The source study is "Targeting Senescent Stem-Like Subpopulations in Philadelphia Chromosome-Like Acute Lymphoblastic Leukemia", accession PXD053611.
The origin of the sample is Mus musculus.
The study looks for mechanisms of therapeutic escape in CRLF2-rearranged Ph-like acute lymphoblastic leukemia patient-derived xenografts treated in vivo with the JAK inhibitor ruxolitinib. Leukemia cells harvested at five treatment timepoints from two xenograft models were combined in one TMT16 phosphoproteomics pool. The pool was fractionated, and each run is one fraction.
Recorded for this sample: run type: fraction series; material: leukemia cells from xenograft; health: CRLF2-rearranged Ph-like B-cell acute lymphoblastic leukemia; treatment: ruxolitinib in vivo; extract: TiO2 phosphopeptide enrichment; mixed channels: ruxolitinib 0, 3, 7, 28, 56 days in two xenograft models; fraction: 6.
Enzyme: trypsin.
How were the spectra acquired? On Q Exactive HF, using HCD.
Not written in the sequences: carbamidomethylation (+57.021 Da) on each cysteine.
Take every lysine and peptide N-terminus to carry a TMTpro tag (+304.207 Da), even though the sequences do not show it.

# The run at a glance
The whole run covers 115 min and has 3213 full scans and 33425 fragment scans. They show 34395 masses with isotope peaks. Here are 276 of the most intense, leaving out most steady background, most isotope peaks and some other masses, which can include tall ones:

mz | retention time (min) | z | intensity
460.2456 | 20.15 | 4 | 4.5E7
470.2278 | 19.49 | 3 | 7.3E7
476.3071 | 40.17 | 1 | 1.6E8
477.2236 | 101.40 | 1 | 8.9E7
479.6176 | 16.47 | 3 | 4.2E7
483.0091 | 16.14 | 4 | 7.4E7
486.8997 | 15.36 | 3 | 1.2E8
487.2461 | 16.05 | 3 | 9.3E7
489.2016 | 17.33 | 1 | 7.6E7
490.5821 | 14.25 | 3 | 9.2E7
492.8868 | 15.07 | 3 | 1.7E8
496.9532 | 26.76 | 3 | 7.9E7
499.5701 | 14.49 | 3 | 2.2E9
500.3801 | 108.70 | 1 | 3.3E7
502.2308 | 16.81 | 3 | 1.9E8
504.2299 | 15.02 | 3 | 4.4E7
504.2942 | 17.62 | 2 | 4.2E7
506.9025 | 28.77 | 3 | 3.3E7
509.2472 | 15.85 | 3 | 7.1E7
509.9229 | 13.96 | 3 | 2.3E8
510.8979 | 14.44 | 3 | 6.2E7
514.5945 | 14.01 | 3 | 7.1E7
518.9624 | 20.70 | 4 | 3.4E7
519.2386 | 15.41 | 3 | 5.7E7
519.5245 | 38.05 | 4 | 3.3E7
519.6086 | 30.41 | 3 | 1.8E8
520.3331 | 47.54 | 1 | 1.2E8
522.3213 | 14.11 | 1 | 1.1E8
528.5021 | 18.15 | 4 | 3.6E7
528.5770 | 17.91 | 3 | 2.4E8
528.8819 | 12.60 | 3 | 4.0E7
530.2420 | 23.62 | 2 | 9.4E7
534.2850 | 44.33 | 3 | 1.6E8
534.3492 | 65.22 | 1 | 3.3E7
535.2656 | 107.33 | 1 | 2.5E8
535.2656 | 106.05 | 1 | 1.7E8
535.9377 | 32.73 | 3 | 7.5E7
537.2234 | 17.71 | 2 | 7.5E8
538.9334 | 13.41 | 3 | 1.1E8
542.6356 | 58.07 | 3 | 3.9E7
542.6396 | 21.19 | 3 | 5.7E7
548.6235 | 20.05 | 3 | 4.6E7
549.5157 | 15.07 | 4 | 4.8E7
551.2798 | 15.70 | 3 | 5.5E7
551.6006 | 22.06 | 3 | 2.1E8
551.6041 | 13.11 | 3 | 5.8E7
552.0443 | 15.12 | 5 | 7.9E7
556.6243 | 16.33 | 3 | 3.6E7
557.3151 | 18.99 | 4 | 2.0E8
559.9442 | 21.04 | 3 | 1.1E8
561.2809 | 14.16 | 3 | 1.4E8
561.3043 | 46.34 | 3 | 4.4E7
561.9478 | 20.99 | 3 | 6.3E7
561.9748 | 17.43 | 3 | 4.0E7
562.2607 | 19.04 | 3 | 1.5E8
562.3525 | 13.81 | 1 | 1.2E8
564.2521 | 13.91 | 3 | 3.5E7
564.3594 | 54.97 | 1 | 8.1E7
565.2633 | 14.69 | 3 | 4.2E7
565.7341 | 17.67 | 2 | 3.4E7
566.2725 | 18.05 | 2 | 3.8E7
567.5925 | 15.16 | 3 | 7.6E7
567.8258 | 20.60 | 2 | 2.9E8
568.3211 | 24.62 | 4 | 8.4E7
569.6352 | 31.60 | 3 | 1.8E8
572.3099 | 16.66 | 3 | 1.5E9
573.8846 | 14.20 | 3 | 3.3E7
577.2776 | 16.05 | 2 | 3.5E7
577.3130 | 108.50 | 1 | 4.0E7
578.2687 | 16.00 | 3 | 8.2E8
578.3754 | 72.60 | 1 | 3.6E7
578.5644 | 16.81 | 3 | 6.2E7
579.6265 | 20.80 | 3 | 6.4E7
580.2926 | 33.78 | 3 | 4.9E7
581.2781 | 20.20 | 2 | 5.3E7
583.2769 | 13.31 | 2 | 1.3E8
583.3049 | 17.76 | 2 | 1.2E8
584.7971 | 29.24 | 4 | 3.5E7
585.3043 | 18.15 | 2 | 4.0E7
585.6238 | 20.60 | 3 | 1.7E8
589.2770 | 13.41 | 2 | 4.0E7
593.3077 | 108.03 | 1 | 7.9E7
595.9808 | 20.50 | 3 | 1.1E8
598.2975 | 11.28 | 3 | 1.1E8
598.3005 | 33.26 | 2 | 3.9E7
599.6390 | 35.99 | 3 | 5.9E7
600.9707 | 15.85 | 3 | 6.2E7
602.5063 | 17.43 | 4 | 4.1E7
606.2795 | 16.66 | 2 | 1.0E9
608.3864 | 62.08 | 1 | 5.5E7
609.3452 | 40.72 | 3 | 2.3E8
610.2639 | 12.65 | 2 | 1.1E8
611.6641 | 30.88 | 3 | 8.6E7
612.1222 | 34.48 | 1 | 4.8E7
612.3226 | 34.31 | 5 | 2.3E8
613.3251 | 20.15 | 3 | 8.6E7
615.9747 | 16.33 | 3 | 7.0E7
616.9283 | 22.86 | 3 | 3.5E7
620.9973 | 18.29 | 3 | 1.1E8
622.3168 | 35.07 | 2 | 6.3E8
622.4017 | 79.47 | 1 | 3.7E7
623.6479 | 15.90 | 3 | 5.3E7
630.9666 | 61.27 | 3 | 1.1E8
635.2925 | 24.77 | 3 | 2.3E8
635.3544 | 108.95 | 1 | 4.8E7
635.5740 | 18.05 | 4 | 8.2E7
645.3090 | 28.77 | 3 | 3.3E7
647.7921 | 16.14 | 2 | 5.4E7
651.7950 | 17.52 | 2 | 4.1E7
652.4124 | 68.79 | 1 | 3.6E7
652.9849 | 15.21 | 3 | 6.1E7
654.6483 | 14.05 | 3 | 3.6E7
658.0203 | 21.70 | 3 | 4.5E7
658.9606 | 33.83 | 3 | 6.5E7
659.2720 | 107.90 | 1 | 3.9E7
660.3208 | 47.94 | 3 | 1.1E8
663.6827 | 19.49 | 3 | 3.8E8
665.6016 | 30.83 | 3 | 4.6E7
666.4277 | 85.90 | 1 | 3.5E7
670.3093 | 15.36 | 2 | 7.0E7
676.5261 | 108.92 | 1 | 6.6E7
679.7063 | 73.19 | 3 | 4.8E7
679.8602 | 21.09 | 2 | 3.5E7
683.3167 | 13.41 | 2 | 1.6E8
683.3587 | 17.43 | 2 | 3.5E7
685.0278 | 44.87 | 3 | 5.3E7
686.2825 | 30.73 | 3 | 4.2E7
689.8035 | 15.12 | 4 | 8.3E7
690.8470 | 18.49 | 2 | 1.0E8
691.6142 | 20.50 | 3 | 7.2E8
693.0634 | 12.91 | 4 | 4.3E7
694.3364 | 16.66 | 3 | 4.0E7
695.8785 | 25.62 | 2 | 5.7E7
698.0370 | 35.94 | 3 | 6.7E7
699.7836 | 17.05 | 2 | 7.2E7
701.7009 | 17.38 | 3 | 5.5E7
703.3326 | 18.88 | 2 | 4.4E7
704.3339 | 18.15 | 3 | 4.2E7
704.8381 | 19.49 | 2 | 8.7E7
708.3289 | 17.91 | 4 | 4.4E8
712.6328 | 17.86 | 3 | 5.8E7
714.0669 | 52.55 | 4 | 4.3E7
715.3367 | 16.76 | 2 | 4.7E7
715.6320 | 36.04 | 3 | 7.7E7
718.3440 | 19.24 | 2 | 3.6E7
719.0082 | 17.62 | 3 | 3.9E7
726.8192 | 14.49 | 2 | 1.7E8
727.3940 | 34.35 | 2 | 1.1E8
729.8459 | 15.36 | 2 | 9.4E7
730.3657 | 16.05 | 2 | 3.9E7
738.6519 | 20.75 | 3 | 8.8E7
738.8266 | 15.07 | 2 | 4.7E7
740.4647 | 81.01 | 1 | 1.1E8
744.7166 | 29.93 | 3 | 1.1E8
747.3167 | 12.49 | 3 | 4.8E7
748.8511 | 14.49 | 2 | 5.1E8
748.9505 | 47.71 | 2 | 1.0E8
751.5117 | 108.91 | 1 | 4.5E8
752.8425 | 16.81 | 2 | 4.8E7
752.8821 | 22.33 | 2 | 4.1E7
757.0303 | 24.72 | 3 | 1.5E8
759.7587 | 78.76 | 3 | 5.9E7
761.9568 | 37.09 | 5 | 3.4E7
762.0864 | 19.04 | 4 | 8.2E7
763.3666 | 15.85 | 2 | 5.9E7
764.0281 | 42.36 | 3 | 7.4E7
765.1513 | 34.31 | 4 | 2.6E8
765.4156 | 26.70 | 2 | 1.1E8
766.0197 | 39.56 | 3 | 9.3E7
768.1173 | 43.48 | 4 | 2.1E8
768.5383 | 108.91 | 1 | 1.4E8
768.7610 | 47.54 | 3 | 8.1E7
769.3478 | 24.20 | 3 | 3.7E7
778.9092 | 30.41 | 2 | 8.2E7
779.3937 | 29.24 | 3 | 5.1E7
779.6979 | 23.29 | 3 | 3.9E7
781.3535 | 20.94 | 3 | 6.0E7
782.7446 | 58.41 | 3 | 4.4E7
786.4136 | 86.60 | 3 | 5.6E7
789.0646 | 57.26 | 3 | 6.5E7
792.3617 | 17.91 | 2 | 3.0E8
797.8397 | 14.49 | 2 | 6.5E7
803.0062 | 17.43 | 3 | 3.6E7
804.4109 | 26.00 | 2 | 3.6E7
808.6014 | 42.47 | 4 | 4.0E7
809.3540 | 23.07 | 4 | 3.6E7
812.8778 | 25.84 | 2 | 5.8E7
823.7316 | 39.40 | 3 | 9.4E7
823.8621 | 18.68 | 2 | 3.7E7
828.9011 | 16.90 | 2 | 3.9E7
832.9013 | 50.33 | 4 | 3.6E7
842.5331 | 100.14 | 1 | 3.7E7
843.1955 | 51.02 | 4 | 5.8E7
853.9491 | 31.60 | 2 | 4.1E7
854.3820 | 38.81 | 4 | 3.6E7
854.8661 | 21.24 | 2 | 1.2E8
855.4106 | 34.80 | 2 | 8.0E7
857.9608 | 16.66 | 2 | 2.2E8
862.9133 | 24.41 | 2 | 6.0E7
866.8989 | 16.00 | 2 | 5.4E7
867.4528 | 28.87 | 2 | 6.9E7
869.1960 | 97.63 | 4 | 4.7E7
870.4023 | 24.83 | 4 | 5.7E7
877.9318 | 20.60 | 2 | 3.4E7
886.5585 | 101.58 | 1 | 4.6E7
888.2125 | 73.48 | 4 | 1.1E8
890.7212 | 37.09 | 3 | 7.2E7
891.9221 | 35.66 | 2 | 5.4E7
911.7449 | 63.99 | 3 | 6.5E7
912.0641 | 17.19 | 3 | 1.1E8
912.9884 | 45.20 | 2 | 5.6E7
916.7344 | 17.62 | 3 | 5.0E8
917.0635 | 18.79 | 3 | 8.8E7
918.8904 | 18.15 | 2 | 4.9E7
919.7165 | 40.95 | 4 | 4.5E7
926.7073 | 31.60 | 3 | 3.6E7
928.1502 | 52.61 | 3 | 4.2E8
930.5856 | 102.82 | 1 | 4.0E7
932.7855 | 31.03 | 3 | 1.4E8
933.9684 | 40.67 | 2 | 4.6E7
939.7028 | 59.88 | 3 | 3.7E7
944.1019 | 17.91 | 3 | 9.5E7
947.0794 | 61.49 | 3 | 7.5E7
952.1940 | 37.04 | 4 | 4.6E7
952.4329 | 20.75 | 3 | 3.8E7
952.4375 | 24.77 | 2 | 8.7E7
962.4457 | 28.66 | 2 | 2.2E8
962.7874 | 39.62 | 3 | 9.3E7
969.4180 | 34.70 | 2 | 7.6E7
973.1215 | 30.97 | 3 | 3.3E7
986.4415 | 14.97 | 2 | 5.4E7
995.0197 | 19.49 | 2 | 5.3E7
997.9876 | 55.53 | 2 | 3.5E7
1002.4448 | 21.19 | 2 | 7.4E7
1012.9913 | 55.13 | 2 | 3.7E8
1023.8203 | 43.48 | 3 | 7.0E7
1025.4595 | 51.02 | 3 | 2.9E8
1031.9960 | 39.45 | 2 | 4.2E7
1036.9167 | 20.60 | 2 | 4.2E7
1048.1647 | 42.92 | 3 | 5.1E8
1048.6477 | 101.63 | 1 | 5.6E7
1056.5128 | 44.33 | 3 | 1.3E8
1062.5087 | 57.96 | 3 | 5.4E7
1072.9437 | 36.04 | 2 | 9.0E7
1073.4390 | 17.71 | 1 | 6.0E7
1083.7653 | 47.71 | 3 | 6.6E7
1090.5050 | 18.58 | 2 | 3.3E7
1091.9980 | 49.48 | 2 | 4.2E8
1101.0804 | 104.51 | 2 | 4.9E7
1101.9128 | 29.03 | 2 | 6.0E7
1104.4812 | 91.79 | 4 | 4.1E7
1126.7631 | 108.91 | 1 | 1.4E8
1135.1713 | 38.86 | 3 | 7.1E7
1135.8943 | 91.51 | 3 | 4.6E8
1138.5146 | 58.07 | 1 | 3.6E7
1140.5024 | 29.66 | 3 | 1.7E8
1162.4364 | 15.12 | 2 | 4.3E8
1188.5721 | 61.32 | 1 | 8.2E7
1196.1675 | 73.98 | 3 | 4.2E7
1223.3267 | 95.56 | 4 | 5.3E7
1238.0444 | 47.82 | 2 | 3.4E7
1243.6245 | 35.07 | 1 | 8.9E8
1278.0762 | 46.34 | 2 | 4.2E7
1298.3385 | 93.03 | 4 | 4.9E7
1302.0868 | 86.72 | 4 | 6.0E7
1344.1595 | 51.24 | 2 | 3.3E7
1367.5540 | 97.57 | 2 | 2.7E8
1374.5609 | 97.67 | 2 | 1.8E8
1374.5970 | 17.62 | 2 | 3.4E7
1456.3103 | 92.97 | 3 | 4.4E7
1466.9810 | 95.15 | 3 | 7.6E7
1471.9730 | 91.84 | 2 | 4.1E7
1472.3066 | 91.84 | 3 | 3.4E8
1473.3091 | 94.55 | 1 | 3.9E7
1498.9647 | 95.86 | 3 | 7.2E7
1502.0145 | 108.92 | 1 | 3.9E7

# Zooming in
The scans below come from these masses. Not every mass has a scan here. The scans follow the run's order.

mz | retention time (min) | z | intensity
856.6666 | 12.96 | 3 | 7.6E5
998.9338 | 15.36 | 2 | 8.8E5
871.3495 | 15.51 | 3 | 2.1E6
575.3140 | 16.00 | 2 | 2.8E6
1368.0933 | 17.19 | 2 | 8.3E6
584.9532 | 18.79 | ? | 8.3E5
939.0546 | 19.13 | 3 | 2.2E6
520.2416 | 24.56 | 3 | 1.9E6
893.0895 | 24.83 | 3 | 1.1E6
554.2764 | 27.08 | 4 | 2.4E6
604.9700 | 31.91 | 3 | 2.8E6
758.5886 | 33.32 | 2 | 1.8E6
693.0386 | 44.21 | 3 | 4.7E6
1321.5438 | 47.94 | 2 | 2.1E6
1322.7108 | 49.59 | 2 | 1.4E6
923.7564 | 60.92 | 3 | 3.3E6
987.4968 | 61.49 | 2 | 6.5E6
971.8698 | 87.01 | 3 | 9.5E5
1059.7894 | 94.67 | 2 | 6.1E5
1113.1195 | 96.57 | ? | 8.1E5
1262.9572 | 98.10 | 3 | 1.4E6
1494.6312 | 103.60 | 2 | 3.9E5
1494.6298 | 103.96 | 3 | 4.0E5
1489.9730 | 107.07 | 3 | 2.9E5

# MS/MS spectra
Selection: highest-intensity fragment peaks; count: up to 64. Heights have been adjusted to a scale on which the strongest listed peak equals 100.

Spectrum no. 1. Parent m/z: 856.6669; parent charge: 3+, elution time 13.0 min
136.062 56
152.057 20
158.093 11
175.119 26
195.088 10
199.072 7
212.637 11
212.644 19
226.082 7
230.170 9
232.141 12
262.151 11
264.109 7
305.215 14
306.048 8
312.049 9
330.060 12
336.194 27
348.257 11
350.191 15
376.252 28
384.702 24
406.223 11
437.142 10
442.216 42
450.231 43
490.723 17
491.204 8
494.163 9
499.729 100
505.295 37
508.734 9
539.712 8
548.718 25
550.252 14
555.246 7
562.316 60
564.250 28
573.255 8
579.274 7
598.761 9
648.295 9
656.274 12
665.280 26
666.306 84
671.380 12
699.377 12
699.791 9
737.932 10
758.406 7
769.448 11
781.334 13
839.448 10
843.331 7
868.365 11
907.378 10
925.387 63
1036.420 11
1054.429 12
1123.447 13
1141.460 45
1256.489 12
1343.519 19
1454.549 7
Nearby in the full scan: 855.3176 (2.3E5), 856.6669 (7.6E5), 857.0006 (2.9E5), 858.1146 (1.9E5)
Hits:
1. AEGHS[Phospho]DEESDSEGSDSESSSR (0.90)
Annotation: 175.119 [y1], 262.151 [y2], 376.252 [b1], 505.295 [b2], 562.316 [b3], 699.377 [b4], 350.191 [b4 2+], 491.204 [b6 2+], 158.093 [y1-NH3], 384.702 [b5-H3PO4 2+], 442.216 [b6-H3PO4 2+], 348.257 [a1], 671.380 [a4], 305.215 [cleaved tag]

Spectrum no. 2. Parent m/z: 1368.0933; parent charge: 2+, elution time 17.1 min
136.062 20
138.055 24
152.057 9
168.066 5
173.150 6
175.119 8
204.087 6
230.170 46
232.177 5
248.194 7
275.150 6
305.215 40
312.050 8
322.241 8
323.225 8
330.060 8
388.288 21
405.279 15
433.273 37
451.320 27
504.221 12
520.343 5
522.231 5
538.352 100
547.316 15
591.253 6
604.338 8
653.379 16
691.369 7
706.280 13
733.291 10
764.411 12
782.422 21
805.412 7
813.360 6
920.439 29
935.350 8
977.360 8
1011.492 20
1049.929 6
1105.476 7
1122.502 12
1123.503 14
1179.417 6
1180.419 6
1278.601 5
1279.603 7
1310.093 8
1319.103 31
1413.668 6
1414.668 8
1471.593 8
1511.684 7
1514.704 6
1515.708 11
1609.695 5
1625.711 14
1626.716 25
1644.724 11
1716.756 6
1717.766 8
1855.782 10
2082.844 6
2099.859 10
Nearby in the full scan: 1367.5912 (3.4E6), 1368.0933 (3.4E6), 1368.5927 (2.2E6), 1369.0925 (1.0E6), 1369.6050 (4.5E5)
Hits:
1. QNGSNDSDRYS[Phospho]DNDEDSK isolated at M+1 (0.99)
Annotation: 451.320 [y1], 538.352 [y2], 653.379 [y3], 782.422 [y4], 1011.492 [y6], 433.273 [b1], 547.316 [b2], 604.338 [b3], 691.369 [b4], 805.412 [b5], 920.439 [b6], 1122.502 [b8], 1278.601 [b9], 520.343 [y2-H2O], 764.411 [y4-H2O], 1514.704 [y10-H3PO4], 1716.756 [y12-H3PO4], 1105.476 [b8-NH3], 1625.711 [b12-H3PO4], 813.360 [b12-H3PO4 2+], 1049.929 [b16-H3PO4 2+], 405.279 [a1], 522.231 [int. SDRY], 305.215 [cleaved tag], 1123.503 [b8 isotope], 1279.603 [b9 isotope], 1515.708 [y10-H3PO4 isotope], 1626.716 [b12-H3PO4 isotope], 1717.766 [y12-H3PO4 isotope]

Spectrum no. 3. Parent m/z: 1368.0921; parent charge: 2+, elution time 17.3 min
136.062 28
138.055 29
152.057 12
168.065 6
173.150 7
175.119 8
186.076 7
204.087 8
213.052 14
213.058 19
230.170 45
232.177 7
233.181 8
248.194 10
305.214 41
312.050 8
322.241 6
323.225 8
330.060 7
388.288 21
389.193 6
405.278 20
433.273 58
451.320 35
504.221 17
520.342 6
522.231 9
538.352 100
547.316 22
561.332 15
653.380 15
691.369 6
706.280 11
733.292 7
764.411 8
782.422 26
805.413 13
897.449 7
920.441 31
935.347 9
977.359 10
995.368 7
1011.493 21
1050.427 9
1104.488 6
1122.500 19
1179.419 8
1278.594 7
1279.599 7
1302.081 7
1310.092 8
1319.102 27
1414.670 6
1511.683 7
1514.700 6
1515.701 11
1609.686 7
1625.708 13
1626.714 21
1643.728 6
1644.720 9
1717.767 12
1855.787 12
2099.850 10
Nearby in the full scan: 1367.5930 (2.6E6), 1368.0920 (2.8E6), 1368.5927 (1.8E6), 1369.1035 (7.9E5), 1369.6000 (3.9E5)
Hits:
1. QNGSNDSDRYS[Phospho]DNDEDSK isolated at M+1 (0.98)
Annotation: 451.320 [y1], 538.352 [y2], 653.380 [y3], 782.422 [y4], 897.449 [y5], 1011.493 [y6], 433.273 [b1], 547.316 [b2], 691.369 [b4], 805.413 [b5], 920.441 [b6], 1122.500 [b8], 1278.594 [b9], 520.342 [y2-H2O], 764.411 [y4-H2O], 1514.700 [y10-H3PO4], 1104.488 [b8-H2O], 1625.708 [b12-H3PO4], 405.278 [a1], 522.231 [int. SDRY], 305.214 [cleaved tag], 1279.599 [b9 isotope], 1515.701 [y10-H3PO4 isotope], 1626.714 [b12-H3PO4 isotope]

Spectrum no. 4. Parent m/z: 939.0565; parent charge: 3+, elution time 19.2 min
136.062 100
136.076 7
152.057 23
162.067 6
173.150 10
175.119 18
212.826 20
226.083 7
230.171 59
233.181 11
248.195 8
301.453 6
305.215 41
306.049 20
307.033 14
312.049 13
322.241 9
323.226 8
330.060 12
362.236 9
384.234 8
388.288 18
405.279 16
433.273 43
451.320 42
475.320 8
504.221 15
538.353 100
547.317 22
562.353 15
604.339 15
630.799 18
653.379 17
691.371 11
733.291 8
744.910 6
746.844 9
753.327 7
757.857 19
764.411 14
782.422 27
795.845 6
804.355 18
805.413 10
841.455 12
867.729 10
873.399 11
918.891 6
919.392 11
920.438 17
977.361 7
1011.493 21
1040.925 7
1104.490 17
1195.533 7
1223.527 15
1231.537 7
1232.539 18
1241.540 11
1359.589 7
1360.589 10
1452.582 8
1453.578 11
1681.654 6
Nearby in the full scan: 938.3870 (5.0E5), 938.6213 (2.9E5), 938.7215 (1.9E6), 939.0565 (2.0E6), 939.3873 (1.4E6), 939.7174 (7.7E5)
Hits:
1. QNGSNDS[Phospho]DRYS[Phospho]DNDEDSK isolated at M+1 (0.90)
2. QNGSNDS[Phospho]DRY[Phospho]SDNDEDSK isolated at M+1 (0.10)
These differ only in where the modification sits.
Annotation (top candidate): 451.320 [y1], 538.353 [y2], 653.379 [y3], 782.422 [y4], 1011.493 [y6], 433.273 [b1], 547.317 [b2], 604.339 [b3], 691.371 [b4], 805.413 [b5], 920.438 [b6], 764.411 [y4-H2O], 1195.533 [y8-H3PO4], 757.857 [y10-H3PO4 2+], 1104.490 [b8-H3PO4], 630.799 [b9-H3PO4 2+], 405.279 [a1], 136.076 [imm Y], 305.215 [cleaved tag]

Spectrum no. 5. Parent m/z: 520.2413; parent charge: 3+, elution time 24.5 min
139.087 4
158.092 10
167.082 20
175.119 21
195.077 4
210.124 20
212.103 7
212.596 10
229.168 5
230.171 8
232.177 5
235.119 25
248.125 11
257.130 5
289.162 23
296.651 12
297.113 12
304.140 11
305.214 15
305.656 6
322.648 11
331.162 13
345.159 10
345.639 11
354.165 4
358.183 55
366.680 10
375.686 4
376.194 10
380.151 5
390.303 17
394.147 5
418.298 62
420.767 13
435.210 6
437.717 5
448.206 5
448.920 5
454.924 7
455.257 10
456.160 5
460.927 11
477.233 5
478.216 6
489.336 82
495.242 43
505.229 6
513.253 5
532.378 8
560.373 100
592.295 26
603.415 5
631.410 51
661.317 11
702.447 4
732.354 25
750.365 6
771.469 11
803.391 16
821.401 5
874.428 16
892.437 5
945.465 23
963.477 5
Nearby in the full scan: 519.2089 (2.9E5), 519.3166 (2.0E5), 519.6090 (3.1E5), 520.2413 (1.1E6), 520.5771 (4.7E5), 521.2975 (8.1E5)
Hits:
1. SRSHS[Phospho]PM[Oxidation]SNR (0.75)
2. SRSHSPM[Oxidation]S[Phospho]NR (0.10)
3. anything else (0.15)
These differ only in where the modification sits.
Annotation (top candidate): 175.119 [y1], 289.162 [y2], 376.194 [y3], 394.147 [y6 2+], 158.092 [y1-NH3], 358.183 [y3-H2O], 505.229 [y4-H2O], 345.159 [y6-H3PO4 2+], 305.214 [cleaved tag]

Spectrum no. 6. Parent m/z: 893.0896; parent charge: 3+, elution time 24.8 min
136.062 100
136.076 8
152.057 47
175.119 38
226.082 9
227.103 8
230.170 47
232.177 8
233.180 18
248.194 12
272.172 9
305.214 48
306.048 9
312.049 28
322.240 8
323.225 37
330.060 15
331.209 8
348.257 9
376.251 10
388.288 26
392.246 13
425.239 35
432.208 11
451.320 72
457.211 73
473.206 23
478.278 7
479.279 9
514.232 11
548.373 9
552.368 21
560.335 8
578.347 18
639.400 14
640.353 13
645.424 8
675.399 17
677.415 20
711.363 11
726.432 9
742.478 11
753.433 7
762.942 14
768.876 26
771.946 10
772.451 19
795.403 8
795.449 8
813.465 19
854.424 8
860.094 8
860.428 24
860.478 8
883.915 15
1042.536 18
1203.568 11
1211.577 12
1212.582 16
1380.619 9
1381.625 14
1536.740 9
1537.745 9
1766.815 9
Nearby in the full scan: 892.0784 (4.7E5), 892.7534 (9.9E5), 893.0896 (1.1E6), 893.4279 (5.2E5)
Hits:
1. SSLRETTGSES[Phospho]DGGDSSSTK isolated at M+1 (0.30)
2. SSLRETTGS[Phospho]ESDGGDSSSTK isolated at M+1 (0.25)
3. SSLRETT[Phospho]GSESDGGDSSSTK isolated at M+1 (0.20)
4. SSLRET[Phospho]TGSESDGGDSSSTK isolated at M+1 (0.15)
These differ only in where the modification sits.
Annotation (top candidate): 451.320 [y1], 552.368 [y2], 639.400 [y3], 726.432 [y4], 813.465 [y5], 1042.536 [y8], 392.246 [b1], 479.279 [b2], 795.449 [y5-H2O], 860.478 [b5-NH3], 711.363 [b11-H3PO4 2+], 1536.740 [b12-H3PO4], 768.876 [b12-H3PO4 2+], 860.094 [precursor-H3PO4 3+], 305.214 [cleaved tag], 860.428 [precursor-H3PO4 3+ isotope], 1537.745 [b12-H3PO4 isotope]

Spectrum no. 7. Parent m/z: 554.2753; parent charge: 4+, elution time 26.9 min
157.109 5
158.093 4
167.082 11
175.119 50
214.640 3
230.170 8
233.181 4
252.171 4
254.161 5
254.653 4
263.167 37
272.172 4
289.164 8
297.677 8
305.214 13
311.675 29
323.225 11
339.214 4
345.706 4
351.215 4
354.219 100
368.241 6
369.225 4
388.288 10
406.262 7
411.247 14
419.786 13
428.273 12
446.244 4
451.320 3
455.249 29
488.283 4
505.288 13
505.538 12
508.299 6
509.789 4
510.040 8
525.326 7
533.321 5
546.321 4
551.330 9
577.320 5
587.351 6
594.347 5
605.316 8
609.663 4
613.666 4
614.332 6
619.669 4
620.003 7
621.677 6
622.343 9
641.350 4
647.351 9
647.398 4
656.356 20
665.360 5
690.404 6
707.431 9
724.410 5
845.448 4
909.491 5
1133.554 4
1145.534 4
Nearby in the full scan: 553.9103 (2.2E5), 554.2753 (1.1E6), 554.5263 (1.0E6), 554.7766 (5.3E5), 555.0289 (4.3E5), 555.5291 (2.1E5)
Hits:
1. TKS[Phospho]SDSDLS[Phospho]PPRR (0.50)
2. TKSS[Phospho]DSDLS[Phospho]PPRR (0.45)
These differ only in where the modification sits.
Annotation (top candidate): 175.119 [y1], 428.273 [y3], 214.640 [y3 2+], 525.326 [y4], 263.167 [y4 2+], 406.262 [b1], 419.786 [b2 2+], 157.109 [y1-H2O], 158.093 [y1-NH3], 411.247 [y3-NH3], 508.299 [y4-NH3], 254.653 [y4-NH3 2+], 594.347 [y5-H3PO4], 297.677 [y5-H3PO4 2+], 707.431 [y6-H3PO4], 354.219 [y6-H3PO4 2+], 909.491 [y8-H3PO4], 455.249 [y8-H3PO4 2+], 656.356 [b7-H3PO4 2+], 254.161 [int. PR], 351.215 [int. PPR], 305.214 [cleaved tag]

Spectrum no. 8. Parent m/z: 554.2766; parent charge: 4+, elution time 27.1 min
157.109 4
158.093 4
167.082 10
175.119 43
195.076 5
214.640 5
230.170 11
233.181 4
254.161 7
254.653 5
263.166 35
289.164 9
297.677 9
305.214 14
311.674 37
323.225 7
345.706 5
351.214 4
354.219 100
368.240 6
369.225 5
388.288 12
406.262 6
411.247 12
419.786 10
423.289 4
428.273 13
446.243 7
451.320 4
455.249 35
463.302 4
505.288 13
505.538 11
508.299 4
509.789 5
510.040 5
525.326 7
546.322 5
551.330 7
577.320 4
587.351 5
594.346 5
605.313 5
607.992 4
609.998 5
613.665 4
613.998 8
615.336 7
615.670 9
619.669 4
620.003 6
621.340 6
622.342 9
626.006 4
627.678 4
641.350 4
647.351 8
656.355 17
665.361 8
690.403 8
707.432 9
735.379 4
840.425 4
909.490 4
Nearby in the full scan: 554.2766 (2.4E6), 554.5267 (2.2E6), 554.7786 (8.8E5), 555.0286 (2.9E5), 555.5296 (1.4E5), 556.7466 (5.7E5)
Hits:
1. TKSS[Phospho]DSDLS[Phospho]PPRR (0.80)
2. TKS[Phospho]SDSDLS[Phospho]PPRR (0.20)
These differ only in where the modification sits.
Annotation (top candidate): 175.119 [y1], 428.273 [y3], 214.640 [y3 2+], 525.326 [y4], 263.166 [y4 2+], 406.262 [b1], 419.786 [b2 2+], 463.302 [b3 2+], 157.109 [y1-H2O], 158.093 [y1-NH3], 411.247 [y3-NH3], 508.299 [y4-NH3], 254.653 [y4-NH3 2+], 594.346 [y5-H3PO4], 297.677 [y5-H3PO4 2+], 707.432 [y6-H3PO4], 354.219 [y6-H3PO4 2+], 909.490 [y8-H3PO4], 455.249 [y8-H3PO4 2+], 656.355 [b7-H3PO4 2+], 254.161 [int. PR], 351.214 [int. PPR], 305.214 [cleaved tag]

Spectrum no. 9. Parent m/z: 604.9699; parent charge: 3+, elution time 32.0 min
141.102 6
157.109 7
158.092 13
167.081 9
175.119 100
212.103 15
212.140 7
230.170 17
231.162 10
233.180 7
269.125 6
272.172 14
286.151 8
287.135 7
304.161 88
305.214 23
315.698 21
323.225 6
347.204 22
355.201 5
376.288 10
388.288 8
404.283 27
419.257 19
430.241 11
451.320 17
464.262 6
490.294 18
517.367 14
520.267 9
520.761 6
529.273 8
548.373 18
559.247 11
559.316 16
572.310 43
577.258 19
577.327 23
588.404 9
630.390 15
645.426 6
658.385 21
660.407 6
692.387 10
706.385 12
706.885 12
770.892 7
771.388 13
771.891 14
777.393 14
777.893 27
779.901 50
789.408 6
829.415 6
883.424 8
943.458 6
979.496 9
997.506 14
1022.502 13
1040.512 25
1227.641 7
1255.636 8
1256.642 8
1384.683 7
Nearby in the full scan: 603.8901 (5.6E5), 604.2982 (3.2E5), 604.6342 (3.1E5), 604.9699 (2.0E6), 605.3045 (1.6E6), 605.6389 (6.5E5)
Hits:
1. NAS[Phospho]VPNLRGSEER (0.99)
Annotation: 175.119 [y1], 304.161 [y2], 577.258 [y5], 529.273 [y9 2+], 419.257 [b1], 490.294 [b2], 157.109 [y1-H2O], 158.092 [y1-NH3], 286.151 [y2-H2O], 287.135 [y2-NH3], 559.247 [y5-H2O], 829.415 [y7-NH3], 943.458 [y8-NH3], 1040.512 [y9-NH3], 520.267 [y9-H2O 2+], 520.761 [y9-NH3 2+], 559.316 [b3-H3PO4], 658.385 [b4-H3PO4], 706.385 [b11-H3PO4 2+], 572.310 [precursor-H3PO4 3+], 212.103 [int. PN], 305.214 [cleaved tag], 706.885 [b11-H3PO4 2+ isotope]

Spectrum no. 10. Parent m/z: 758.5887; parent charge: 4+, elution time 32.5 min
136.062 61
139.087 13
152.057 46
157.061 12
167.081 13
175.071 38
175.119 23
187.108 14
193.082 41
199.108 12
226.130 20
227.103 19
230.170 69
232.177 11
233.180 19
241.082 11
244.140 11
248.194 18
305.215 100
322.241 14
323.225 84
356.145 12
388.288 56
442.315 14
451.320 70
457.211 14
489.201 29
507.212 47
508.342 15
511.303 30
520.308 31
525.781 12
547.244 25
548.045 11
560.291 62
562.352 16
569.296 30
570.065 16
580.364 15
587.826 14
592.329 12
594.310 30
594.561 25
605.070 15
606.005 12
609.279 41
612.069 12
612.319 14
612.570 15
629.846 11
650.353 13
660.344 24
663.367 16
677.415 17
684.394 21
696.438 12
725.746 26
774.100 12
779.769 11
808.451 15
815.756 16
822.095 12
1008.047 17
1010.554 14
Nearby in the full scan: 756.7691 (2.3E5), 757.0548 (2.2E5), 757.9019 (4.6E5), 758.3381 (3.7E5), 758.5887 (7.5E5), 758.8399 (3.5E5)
Hits: no confident match

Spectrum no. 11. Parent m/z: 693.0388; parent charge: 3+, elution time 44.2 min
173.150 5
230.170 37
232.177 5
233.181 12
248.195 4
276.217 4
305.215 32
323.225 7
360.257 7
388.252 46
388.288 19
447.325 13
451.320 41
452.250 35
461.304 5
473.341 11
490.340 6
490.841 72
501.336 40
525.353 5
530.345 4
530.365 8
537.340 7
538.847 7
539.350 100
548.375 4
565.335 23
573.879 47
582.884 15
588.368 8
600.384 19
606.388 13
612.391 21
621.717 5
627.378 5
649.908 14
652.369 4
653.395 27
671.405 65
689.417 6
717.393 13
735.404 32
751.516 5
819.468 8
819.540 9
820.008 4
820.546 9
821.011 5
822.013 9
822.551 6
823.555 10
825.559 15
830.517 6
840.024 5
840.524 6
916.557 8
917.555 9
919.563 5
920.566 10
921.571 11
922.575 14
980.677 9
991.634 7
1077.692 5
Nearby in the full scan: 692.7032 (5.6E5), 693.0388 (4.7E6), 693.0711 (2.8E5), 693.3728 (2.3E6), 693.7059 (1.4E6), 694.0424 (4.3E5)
Hits:
1. M[Oxidation]IST[Phospho]PS[Phospho]PKK (0.95)
Annotation: 451.320 [y1], 980.677 [y3], 490.841 [y3 2+], 452.250 [b1], 565.335 [b2], 652.369 [b3], 525.353 [y4-H3PO4 2+], 573.879 [y5-H3PO4 2+], 501.336 [b2-CH4SO], 588.368 [b3-CH4SO], 735.404 [b4-H3PO4], 537.340 [a2], 305.215 [cleaved tag]

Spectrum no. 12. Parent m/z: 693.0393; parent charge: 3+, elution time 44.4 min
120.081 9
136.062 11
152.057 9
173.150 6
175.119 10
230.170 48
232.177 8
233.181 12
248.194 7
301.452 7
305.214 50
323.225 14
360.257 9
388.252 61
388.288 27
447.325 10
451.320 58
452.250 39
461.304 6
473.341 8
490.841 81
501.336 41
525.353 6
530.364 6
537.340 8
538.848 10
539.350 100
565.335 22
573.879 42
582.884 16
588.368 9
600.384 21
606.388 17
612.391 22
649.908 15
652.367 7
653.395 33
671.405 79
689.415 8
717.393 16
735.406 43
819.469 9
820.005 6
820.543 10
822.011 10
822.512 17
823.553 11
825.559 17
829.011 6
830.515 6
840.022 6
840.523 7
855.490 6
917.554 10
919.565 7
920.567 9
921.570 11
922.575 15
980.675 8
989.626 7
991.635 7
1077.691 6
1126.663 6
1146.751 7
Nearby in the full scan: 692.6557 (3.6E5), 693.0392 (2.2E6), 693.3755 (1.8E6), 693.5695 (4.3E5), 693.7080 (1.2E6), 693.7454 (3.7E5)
Same precursor as scan 11 and at about the same time. Shared peaks include that scan's b1, b2, b3, y1, y3 and y3 2+.
Hits:
1. M[Oxidation]IST[Phospho]PS[Phospho]PKK (0.98)
Annotation: 451.320 [y1], 980.675 [y3], 490.841 [y3 2+], 452.250 [b1], 565.335 [b2], 652.367 [b3], 525.353 [y4-H3PO4 2+], 1146.751 [y5-H3PO4], 573.879 [y5-H3PO4 2+], 501.336 [b2-CH4SO], 588.368 [b3-CH4SO], 735.406 [b4-H3PO4], 537.340 [a2], 305.214 [cleaved tag]

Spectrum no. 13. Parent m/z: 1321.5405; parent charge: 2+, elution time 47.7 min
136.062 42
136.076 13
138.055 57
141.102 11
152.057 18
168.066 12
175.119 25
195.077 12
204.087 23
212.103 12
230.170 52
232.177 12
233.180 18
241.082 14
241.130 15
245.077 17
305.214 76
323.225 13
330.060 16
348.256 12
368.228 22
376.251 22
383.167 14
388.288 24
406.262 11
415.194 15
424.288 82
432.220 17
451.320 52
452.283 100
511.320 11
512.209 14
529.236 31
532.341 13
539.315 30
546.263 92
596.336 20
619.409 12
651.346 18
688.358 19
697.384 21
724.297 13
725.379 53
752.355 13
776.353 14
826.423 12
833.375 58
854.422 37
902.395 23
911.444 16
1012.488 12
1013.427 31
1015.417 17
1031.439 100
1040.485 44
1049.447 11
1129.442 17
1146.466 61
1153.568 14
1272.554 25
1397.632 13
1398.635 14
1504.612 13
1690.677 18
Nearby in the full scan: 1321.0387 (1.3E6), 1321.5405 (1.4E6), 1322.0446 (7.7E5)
Hits:
1. FSGEEGEIEDDES[Phospho]GTENREE (0.60)
2. FSGEEGEIEDDESGT[Phospho]ENREE (0.25)
3. anything else (0.15)
These differ only in where the modification sits.
Annotation (top candidate): 452.283 [b1], 539.315 [b2], 596.336 [b3], 725.379 [b4], 854.422 [b5], 911.444 [b6], 1040.485 [b7], 1153.568 [b8], 1397.632 [b10], 415.194 [y3-H2O], 529.236 [y4-H2O], 1504.612 [y13-H3PO4], 1690.677 [y15-H3PO4], 424.288 [a1], 511.320 [a2], 697.384 [a4], 826.423 [a5], 1012.488 [a7], 1272.554 [precursor-H3PO4 2+], 305.214 [cleaved tag], 1398.635 [b10 isotope]

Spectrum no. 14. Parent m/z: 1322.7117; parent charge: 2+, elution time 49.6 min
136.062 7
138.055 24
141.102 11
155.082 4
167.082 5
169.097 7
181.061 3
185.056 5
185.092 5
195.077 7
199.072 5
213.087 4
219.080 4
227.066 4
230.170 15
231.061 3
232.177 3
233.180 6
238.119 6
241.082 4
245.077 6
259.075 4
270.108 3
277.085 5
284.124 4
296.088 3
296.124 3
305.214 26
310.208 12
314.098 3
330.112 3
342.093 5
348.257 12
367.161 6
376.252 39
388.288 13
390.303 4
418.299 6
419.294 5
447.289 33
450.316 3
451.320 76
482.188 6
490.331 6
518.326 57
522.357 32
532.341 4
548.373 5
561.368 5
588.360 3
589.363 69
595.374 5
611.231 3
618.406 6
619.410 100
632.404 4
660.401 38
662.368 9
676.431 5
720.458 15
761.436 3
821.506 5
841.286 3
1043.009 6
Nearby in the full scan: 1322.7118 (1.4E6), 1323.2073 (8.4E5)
Hits: no peptide assigned

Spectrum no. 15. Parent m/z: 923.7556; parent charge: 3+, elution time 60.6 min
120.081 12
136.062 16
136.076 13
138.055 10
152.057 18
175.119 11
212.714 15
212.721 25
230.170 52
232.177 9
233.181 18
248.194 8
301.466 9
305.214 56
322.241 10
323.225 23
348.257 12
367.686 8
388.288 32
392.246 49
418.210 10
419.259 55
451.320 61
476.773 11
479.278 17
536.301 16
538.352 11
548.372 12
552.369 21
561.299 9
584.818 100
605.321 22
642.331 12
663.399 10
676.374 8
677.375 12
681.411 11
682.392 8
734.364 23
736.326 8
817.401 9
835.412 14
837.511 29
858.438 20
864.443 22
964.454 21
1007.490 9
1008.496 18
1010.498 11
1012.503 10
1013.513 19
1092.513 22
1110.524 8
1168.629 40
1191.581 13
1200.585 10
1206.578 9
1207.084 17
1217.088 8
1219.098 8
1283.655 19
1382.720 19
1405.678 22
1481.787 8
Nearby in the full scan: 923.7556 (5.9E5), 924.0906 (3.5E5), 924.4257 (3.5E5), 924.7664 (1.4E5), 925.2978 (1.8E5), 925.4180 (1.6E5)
Hits:
1. SSGS[Phospho]ETEQVVDFS[Phospho]DRETK (0.90)
2. SSGSET[Phospho]EQVVDFS[Phospho]DRETK (0.10)
These differ only in where the modification sits.
Annotation (top candidate): 451.320 [y1], 552.369 [y2], 681.411 [y3], 837.511 [y4], 419.259 [y4 2+], 476.773 [y5 2+], 392.246 [b1], 479.278 [b2], 536.301 [b3], 663.399 [y3-H2O], 1168.629 [y7-H3PO4], 584.818 [y7-H3PO4 2+], 1283.655 [y8-H3PO4], 642.331 [y8-H3PO4 2+], 1382.720 [y9-H3PO4], 1481.787 [y10-H3PO4], 605.321 [b4-H3PO4], 734.364 [b5-H3PO4], 835.412 [b6-H3PO4], 964.454 [b7-H3PO4], 1092.513 [b8-H3PO4], 1191.581 [b9-H3PO4], 1405.678 [b11-H3PO4], 120.081 [imm F], 305.214 [cleaved tag]

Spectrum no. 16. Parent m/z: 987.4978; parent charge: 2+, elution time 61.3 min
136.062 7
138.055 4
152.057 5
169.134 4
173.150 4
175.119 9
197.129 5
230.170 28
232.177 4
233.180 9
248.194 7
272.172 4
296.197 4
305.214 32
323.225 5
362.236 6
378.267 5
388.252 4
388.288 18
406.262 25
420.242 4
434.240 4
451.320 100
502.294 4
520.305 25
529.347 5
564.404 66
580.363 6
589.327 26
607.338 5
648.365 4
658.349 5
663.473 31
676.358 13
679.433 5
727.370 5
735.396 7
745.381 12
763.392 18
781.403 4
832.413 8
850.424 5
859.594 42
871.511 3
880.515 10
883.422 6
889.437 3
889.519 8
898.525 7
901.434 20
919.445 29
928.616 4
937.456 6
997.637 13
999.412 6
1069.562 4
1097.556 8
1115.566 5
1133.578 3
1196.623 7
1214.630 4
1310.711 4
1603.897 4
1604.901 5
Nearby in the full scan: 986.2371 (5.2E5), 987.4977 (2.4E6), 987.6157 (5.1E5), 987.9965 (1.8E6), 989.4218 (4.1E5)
Hits:
1. TNSSSS[Phospho]S[Phospho]PVVLK (0.75)
2. TNSS[Phospho]SSS[Phospho]PVVLK (0.15)
3. TNSSS[Phospho]SS[Phospho]PVVLK (0.10)
These differ only in where the modification sits.
Annotation (top candidate): 451.320 [y1], 564.404 [y2], 663.473 [y3], 859.594 [y5], 406.262 [b1], 520.305 [b2], 607.338 [b3], 781.403 [b5], 928.616 [y6-H3PO4], 502.294 [b2-H2O], 589.327 [b3-H2O], 676.358 [b4-H2O], 763.392 [b5-H2O], 850.424 [b6-H3PO4], 378.267 [a1], 169.134 [int. PV-CO], 197.129 [int. PV], 296.197 [int. PVV], 305.214 [cleaved tag]

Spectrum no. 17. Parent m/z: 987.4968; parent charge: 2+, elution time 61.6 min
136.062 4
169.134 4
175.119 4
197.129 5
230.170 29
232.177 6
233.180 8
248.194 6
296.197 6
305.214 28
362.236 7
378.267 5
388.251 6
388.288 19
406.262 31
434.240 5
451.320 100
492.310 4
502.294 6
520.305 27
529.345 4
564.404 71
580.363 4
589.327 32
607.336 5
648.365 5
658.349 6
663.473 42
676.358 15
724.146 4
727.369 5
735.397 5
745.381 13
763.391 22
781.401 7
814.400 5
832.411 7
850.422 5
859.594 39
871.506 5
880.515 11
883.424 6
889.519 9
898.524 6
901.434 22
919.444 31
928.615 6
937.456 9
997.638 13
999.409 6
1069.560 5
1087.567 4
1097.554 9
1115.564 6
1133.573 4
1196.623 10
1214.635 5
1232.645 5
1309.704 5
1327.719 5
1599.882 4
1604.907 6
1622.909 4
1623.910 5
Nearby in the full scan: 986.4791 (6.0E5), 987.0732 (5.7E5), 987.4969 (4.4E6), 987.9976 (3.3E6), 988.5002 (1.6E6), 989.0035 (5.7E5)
Hits:
1. TNSSSS[Phospho]S[Phospho]PVVLK (0.75)
2. TNSS[Phospho]SSS[Phospho]PVVLK (0.15)
3. TNSSS[Phospho]SS[Phospho]PVVLK (0.05)
These differ only in where the modification sits.
Annotation (top candidate): 451.320 [y1], 564.404 [y2], 663.473 [y3], 859.594 [y5], 406.262 [b1], 520.305 [b2], 607.336 [b3], 781.401 [b5], 928.615 [y6-H3PO4], 502.294 [b2-H2O], 589.327 [b3-H2O], 676.358 [b4-H2O], 763.391 [b5-H2O], 850.422 [b6-H3PO4], 378.267 [a1], 492.310 [a2], 169.134 [int. PV-CO], 197.129 [int. PV], 296.197 [int. PVV], 305.214 [cleaved tag]

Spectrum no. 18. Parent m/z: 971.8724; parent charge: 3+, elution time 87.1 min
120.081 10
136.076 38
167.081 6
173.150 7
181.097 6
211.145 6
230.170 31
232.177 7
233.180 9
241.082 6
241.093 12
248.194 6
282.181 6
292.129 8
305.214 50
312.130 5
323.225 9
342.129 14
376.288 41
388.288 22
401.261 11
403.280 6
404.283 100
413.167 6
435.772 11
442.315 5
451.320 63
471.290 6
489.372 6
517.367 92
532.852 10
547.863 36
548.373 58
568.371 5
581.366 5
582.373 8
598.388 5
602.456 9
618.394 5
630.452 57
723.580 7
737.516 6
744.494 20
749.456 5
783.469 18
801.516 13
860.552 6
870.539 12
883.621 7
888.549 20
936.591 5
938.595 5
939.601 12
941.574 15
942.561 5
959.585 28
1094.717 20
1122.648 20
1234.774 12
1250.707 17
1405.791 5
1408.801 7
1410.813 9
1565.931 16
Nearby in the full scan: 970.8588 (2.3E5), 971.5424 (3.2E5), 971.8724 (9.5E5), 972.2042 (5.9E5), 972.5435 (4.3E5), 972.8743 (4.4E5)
Hits:
1. VLINGSAYQPSFAS[Phospho]PNKK (0.98)
Annotation: 451.320 [y1], 883.621 [y2], 442.315 [y2 2+], 1094.717 [y4], 547.863 [y4 2+], 404.283 [b1], 517.367 [b2], 630.452 [b3], 744.494 [b4], 801.516 [b5], 888.549 [b6], 959.585 [b7], 1122.648 [b8], 1250.707 [b9], 582.373 [y5-H3PO4 2+], 1234.774 [y6-H3PO4], 1565.931 [y9-H3PO4], 783.469 [y9-H3PO4 2+], 870.539 [b6-H2O], 941.574 [b7-H2O], 942.561 [b7-NH3], 376.288 [a1], 489.372 [a2], 602.456 [a3], 860.552 [a6], 292.129 [int. YQ], 120.081 [imm F], 136.076 [imm Y], 305.214 [cleaved tag]

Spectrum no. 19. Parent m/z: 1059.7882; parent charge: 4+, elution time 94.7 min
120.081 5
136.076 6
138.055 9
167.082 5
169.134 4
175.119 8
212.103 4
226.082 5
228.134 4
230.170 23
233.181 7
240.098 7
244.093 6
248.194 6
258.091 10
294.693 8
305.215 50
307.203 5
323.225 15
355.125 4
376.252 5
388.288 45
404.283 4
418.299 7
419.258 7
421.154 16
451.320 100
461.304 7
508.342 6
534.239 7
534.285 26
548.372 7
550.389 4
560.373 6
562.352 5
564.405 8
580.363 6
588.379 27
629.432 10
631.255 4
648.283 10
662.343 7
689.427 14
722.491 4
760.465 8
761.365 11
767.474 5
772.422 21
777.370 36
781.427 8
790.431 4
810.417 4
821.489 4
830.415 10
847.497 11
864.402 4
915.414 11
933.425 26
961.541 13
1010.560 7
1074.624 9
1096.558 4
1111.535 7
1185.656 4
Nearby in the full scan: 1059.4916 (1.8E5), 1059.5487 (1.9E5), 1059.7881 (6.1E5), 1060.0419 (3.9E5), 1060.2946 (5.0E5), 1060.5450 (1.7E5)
Hits:
1. NDQDSS[Phospho]PVKPCYLNILENEQQLNSATHK isolated at M+1 (0.80)
2. NDQDSS[Phospho]PVKPCYLN[Deamidated]ILENEQQLNSATHK (0.05)
3. NDQDSS[Phospho]PVKPCYLNILEN[Deamidated]EQQLNSATHK (0.05)
Deamidation and a 13C precursor both add about 1 Da.
Annotation (top candidate): 451.320 [y1], 588.379 [y2], 294.693 [y2 2+], 689.427 [y3], 760.465 [y4], 847.497 [y5], 961.541 [y6], 1074.624 [y7], 419.258 [b1], 534.285 [b2], 662.343 [b3], 777.370 [b4], 864.402 [b5], 830.415 [b9 2+], 1185.656 [y8-NH3], 933.425 [b6-H3PO4], 781.427 [b9-H3PO4 2+], 228.134 [int. LN], 244.093 [int. DQ], 258.091 [int. PC], 421.154 [int. PCY], 534.239 [int. PCYL], 629.432 [int. PVK], 648.283 [int. PCYLN], 761.365 [int. PCYLNI], 136.076 [imm Y], 305.215 [cleaved tag]

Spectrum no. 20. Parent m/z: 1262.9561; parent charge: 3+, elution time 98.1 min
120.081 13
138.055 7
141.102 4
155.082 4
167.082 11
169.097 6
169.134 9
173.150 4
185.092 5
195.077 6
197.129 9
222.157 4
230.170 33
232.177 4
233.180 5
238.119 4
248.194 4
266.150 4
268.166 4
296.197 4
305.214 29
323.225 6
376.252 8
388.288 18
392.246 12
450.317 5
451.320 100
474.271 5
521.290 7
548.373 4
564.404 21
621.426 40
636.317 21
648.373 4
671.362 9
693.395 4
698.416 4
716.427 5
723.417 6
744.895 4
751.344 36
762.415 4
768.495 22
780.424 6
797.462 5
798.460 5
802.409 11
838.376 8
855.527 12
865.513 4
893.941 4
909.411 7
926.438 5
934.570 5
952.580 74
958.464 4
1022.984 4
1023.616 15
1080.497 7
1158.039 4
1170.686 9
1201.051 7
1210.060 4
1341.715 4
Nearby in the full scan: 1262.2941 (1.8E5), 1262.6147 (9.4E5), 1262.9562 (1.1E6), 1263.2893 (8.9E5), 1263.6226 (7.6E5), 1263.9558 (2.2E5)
Hits:
1. SEDDSAKFDS[Phospho]NEEDTASVFAPSFGLK isolated at M+1 (0.99)
Annotation: 451.320 [y1], 564.404 [y2], 621.426 [y3], 768.495 [y4], 855.527 [y5], 952.580 [y6], 1023.616 [y7], 1170.686 [y8], 392.246 [b1], 521.290 [b2], 636.317 [b3], 751.344 [b4], 838.376 [b5], 909.411 [b6], 1341.715 [b7], 671.362 [b7 2+], 744.895 [b8 2+], 802.409 [b9 2+], 934.570 [y6-H2O], 893.941 [b11-H3PO4 2+], 958.464 [b12-H3PO4 2+], 1022.984 [b13-H3PO4 2+], 1080.497 [b14-H3PO4 2+], 1210.060 [b17-H3PO4 2+], 141.102 [int. AP-CO], 167.082 [int. PS-H2O], 169.097 [int. AP], 185.092 [int. PS], 120.081 [imm F], 305.214 [cleaved tag]

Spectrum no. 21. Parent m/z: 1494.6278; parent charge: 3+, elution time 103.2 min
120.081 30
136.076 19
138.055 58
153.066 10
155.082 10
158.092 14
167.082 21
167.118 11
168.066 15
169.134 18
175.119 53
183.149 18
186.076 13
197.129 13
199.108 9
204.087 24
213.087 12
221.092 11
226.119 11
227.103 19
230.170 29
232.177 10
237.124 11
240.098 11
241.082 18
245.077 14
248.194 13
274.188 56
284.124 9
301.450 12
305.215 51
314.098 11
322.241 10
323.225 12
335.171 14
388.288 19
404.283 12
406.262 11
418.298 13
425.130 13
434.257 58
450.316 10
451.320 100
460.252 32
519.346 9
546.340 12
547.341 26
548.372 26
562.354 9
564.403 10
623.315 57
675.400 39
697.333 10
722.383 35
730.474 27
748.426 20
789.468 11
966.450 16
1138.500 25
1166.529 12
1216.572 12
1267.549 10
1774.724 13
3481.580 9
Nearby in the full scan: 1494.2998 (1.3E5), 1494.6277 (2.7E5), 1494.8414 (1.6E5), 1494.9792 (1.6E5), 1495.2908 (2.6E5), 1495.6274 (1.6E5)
Hits:
1. EIQNM[Oxidation]DDNIDETY[Phospho]GVNVQFESDEEEGDEDVYGEVR (0.40)
2. EIQNM[Oxidation]DDNIDETYGVNVQFES[Phospho]DEEEGDEDVYGEVR (0.25)
3. EIQNM[Oxidation]DDNIDET[Phospho]YGVNVQFESDEEEGDEDVYGEVR (0.20)
These differ only in where the modification sits.
Annotation (top candidate): 175.119 [y1], 274.188 [y2], 460.252 [y4], 623.315 [y5], 722.383 [y6], 966.450 [y8], 1138.500 [y10], 1267.549 [y11], 434.257 [b1], 547.341 [b2], 675.400 [b3], 1166.529 [b7], 158.092 [y1-NH3], 1216.572 [b8-CH4SO], 406.262 [a1], 519.346 [a2], 120.081 [imm F], 136.076 [imm Y], 305.215 [cleaved tag]

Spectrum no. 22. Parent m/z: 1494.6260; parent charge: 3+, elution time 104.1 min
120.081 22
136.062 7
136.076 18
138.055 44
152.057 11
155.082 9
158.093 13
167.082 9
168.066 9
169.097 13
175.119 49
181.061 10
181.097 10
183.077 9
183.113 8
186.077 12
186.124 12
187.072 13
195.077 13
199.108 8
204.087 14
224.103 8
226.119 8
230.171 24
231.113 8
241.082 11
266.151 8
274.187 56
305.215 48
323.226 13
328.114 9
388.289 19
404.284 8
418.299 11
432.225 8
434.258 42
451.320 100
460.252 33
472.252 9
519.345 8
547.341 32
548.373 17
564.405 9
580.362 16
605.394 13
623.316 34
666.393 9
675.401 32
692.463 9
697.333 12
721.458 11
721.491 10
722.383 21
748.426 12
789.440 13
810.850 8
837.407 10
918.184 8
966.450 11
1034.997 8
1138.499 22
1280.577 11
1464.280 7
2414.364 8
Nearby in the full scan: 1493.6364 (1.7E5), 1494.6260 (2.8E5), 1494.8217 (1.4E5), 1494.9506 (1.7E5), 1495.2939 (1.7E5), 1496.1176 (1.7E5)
Hits:
1. EIQNM[Oxidation]DDNIDETY[Phospho]GVNVQFESDEEEGDEDVYGEVR (0.40)
2. EIQNM[Oxidation]DDNIDETYGVNVQFES[Phospho]DEEEGDEDVYGEVR (0.25)
3. EIQNM[Oxidation]DDNIDET[Phospho]YGVNVQFESDEEEGDEDVYGEVR (0.20)
These differ only in where the modification sits.
Annotation (top candidate): 175.119 [y1], 274.187 [y2], 460.252 [y4], 623.316 [y5], 722.383 [y6], 837.407 [y7], 966.450 [y8], 1138.499 [y10], 434.258 [b1], 547.341 [b2], 675.401 [b3], 789.440 [b4], 1280.577 [b8], 158.093 [y1-NH3], 519.345 [a2], 120.081 [imm F], 136.076 [imm Y], 305.215 [cleaved tag]

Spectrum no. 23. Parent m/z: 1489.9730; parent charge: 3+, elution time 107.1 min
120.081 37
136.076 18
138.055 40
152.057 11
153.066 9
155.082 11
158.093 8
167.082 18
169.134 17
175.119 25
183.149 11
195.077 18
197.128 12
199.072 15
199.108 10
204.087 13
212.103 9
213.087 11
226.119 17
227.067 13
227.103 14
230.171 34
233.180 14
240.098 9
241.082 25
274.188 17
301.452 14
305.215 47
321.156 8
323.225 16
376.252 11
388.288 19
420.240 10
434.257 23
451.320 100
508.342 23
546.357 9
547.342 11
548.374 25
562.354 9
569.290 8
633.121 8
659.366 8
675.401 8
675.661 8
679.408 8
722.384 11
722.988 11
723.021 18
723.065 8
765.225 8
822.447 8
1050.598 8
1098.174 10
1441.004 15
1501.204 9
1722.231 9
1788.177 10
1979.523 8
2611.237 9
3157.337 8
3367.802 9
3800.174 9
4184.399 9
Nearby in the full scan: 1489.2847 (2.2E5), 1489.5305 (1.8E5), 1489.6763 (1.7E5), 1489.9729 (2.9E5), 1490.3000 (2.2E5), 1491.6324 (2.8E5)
Hits:
1. EIQNMDDNIDETY[Phospho]GVNVQFESDEEEGDEDVYGEVR isolated at M+2 (0.40)
2. EIQNMDDNIDETYGVNVQFES[Phospho]DEEEGDEDVYGEVR isolated at M+2 (0.05)
3. EIQNMDDNIDET[Phospho]YGVNVQFESDEEEGDEDVYGEVR isolated at M+2 (0.05)
4. anything else (0.50)
These differ only in where the modification sits.
Annotation (top candidate): 175.119 [y1], 274.188 [y2], 722.384 [y6], 434.257 [b1], 547.342 [b2], 675.401 [b3], 158.093 [y1-NH3], 120.081 [imm F], 136.076 [imm Y], 305.215 [cleaved tag]

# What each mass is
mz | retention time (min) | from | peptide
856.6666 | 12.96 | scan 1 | AEGHS[Phospho]DEESDSEGSDSESSSR
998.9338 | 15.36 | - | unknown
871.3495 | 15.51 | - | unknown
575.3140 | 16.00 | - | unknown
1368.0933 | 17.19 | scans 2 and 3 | QNGSNDSDRYS[Phospho]DNDEDSK isolated at M+1
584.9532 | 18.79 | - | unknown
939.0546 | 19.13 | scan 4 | QNGSNDS[Phospho]DRYS[Phospho]DNDEDSK isolated at M+1 (site uncertain)
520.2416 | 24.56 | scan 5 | SRSHS[Phospho]PM[Oxidation]SNR (site uncertain)
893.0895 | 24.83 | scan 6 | SSLRETTGSES[Phospho]DGGDSSSTK isolated at M+1 (site uncertain)
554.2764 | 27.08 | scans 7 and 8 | TKSS[Phospho]DSDLS[Phospho]PPRR (site uncertain)
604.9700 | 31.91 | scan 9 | NAS[Phospho]VPNLRGSEER
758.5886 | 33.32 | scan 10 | unknown
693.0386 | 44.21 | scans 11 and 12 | M[Oxidation]IST[Phospho]PS[Phospho]PKK
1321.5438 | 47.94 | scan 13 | FSGEEGEIEDDES[Phospho]GTENREE (site uncertain)
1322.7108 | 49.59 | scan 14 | unknown
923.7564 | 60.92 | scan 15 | SSGS[Phospho]ETEQVVDFS[Phospho]DRETK (site uncertain)
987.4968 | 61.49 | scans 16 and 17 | TNSSSS[Phospho]S[Phospho]PVVLK (site uncertain)
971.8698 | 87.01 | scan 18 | VLINGSAYQPSFAS[Phospho]PNKK
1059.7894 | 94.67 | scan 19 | NDQDSS[Phospho]PVKPCYLNILENEQQLNSATHK isolated at M+1 (uncertain)
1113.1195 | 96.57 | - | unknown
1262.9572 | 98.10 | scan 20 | SEDDSAKFDS[Phospho]NEEDTASVFAPSFGLK isolated at M+1
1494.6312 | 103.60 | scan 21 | EIQNM[Oxidation]DDNIDETY[Phospho]GVNVQFESDEEEGDEDVYGEVR (site uncertain)
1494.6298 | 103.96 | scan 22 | EIQNM[Oxidation]DDNIDETY[Phospho]GVNVQFESDEEEGDEDVYGEVR (site uncertain)
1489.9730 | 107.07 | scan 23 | EIQNMDDNIDETY[Phospho]GVNVQFESDEEEGDEDVYGEVR isolated at M+2 (only a guess)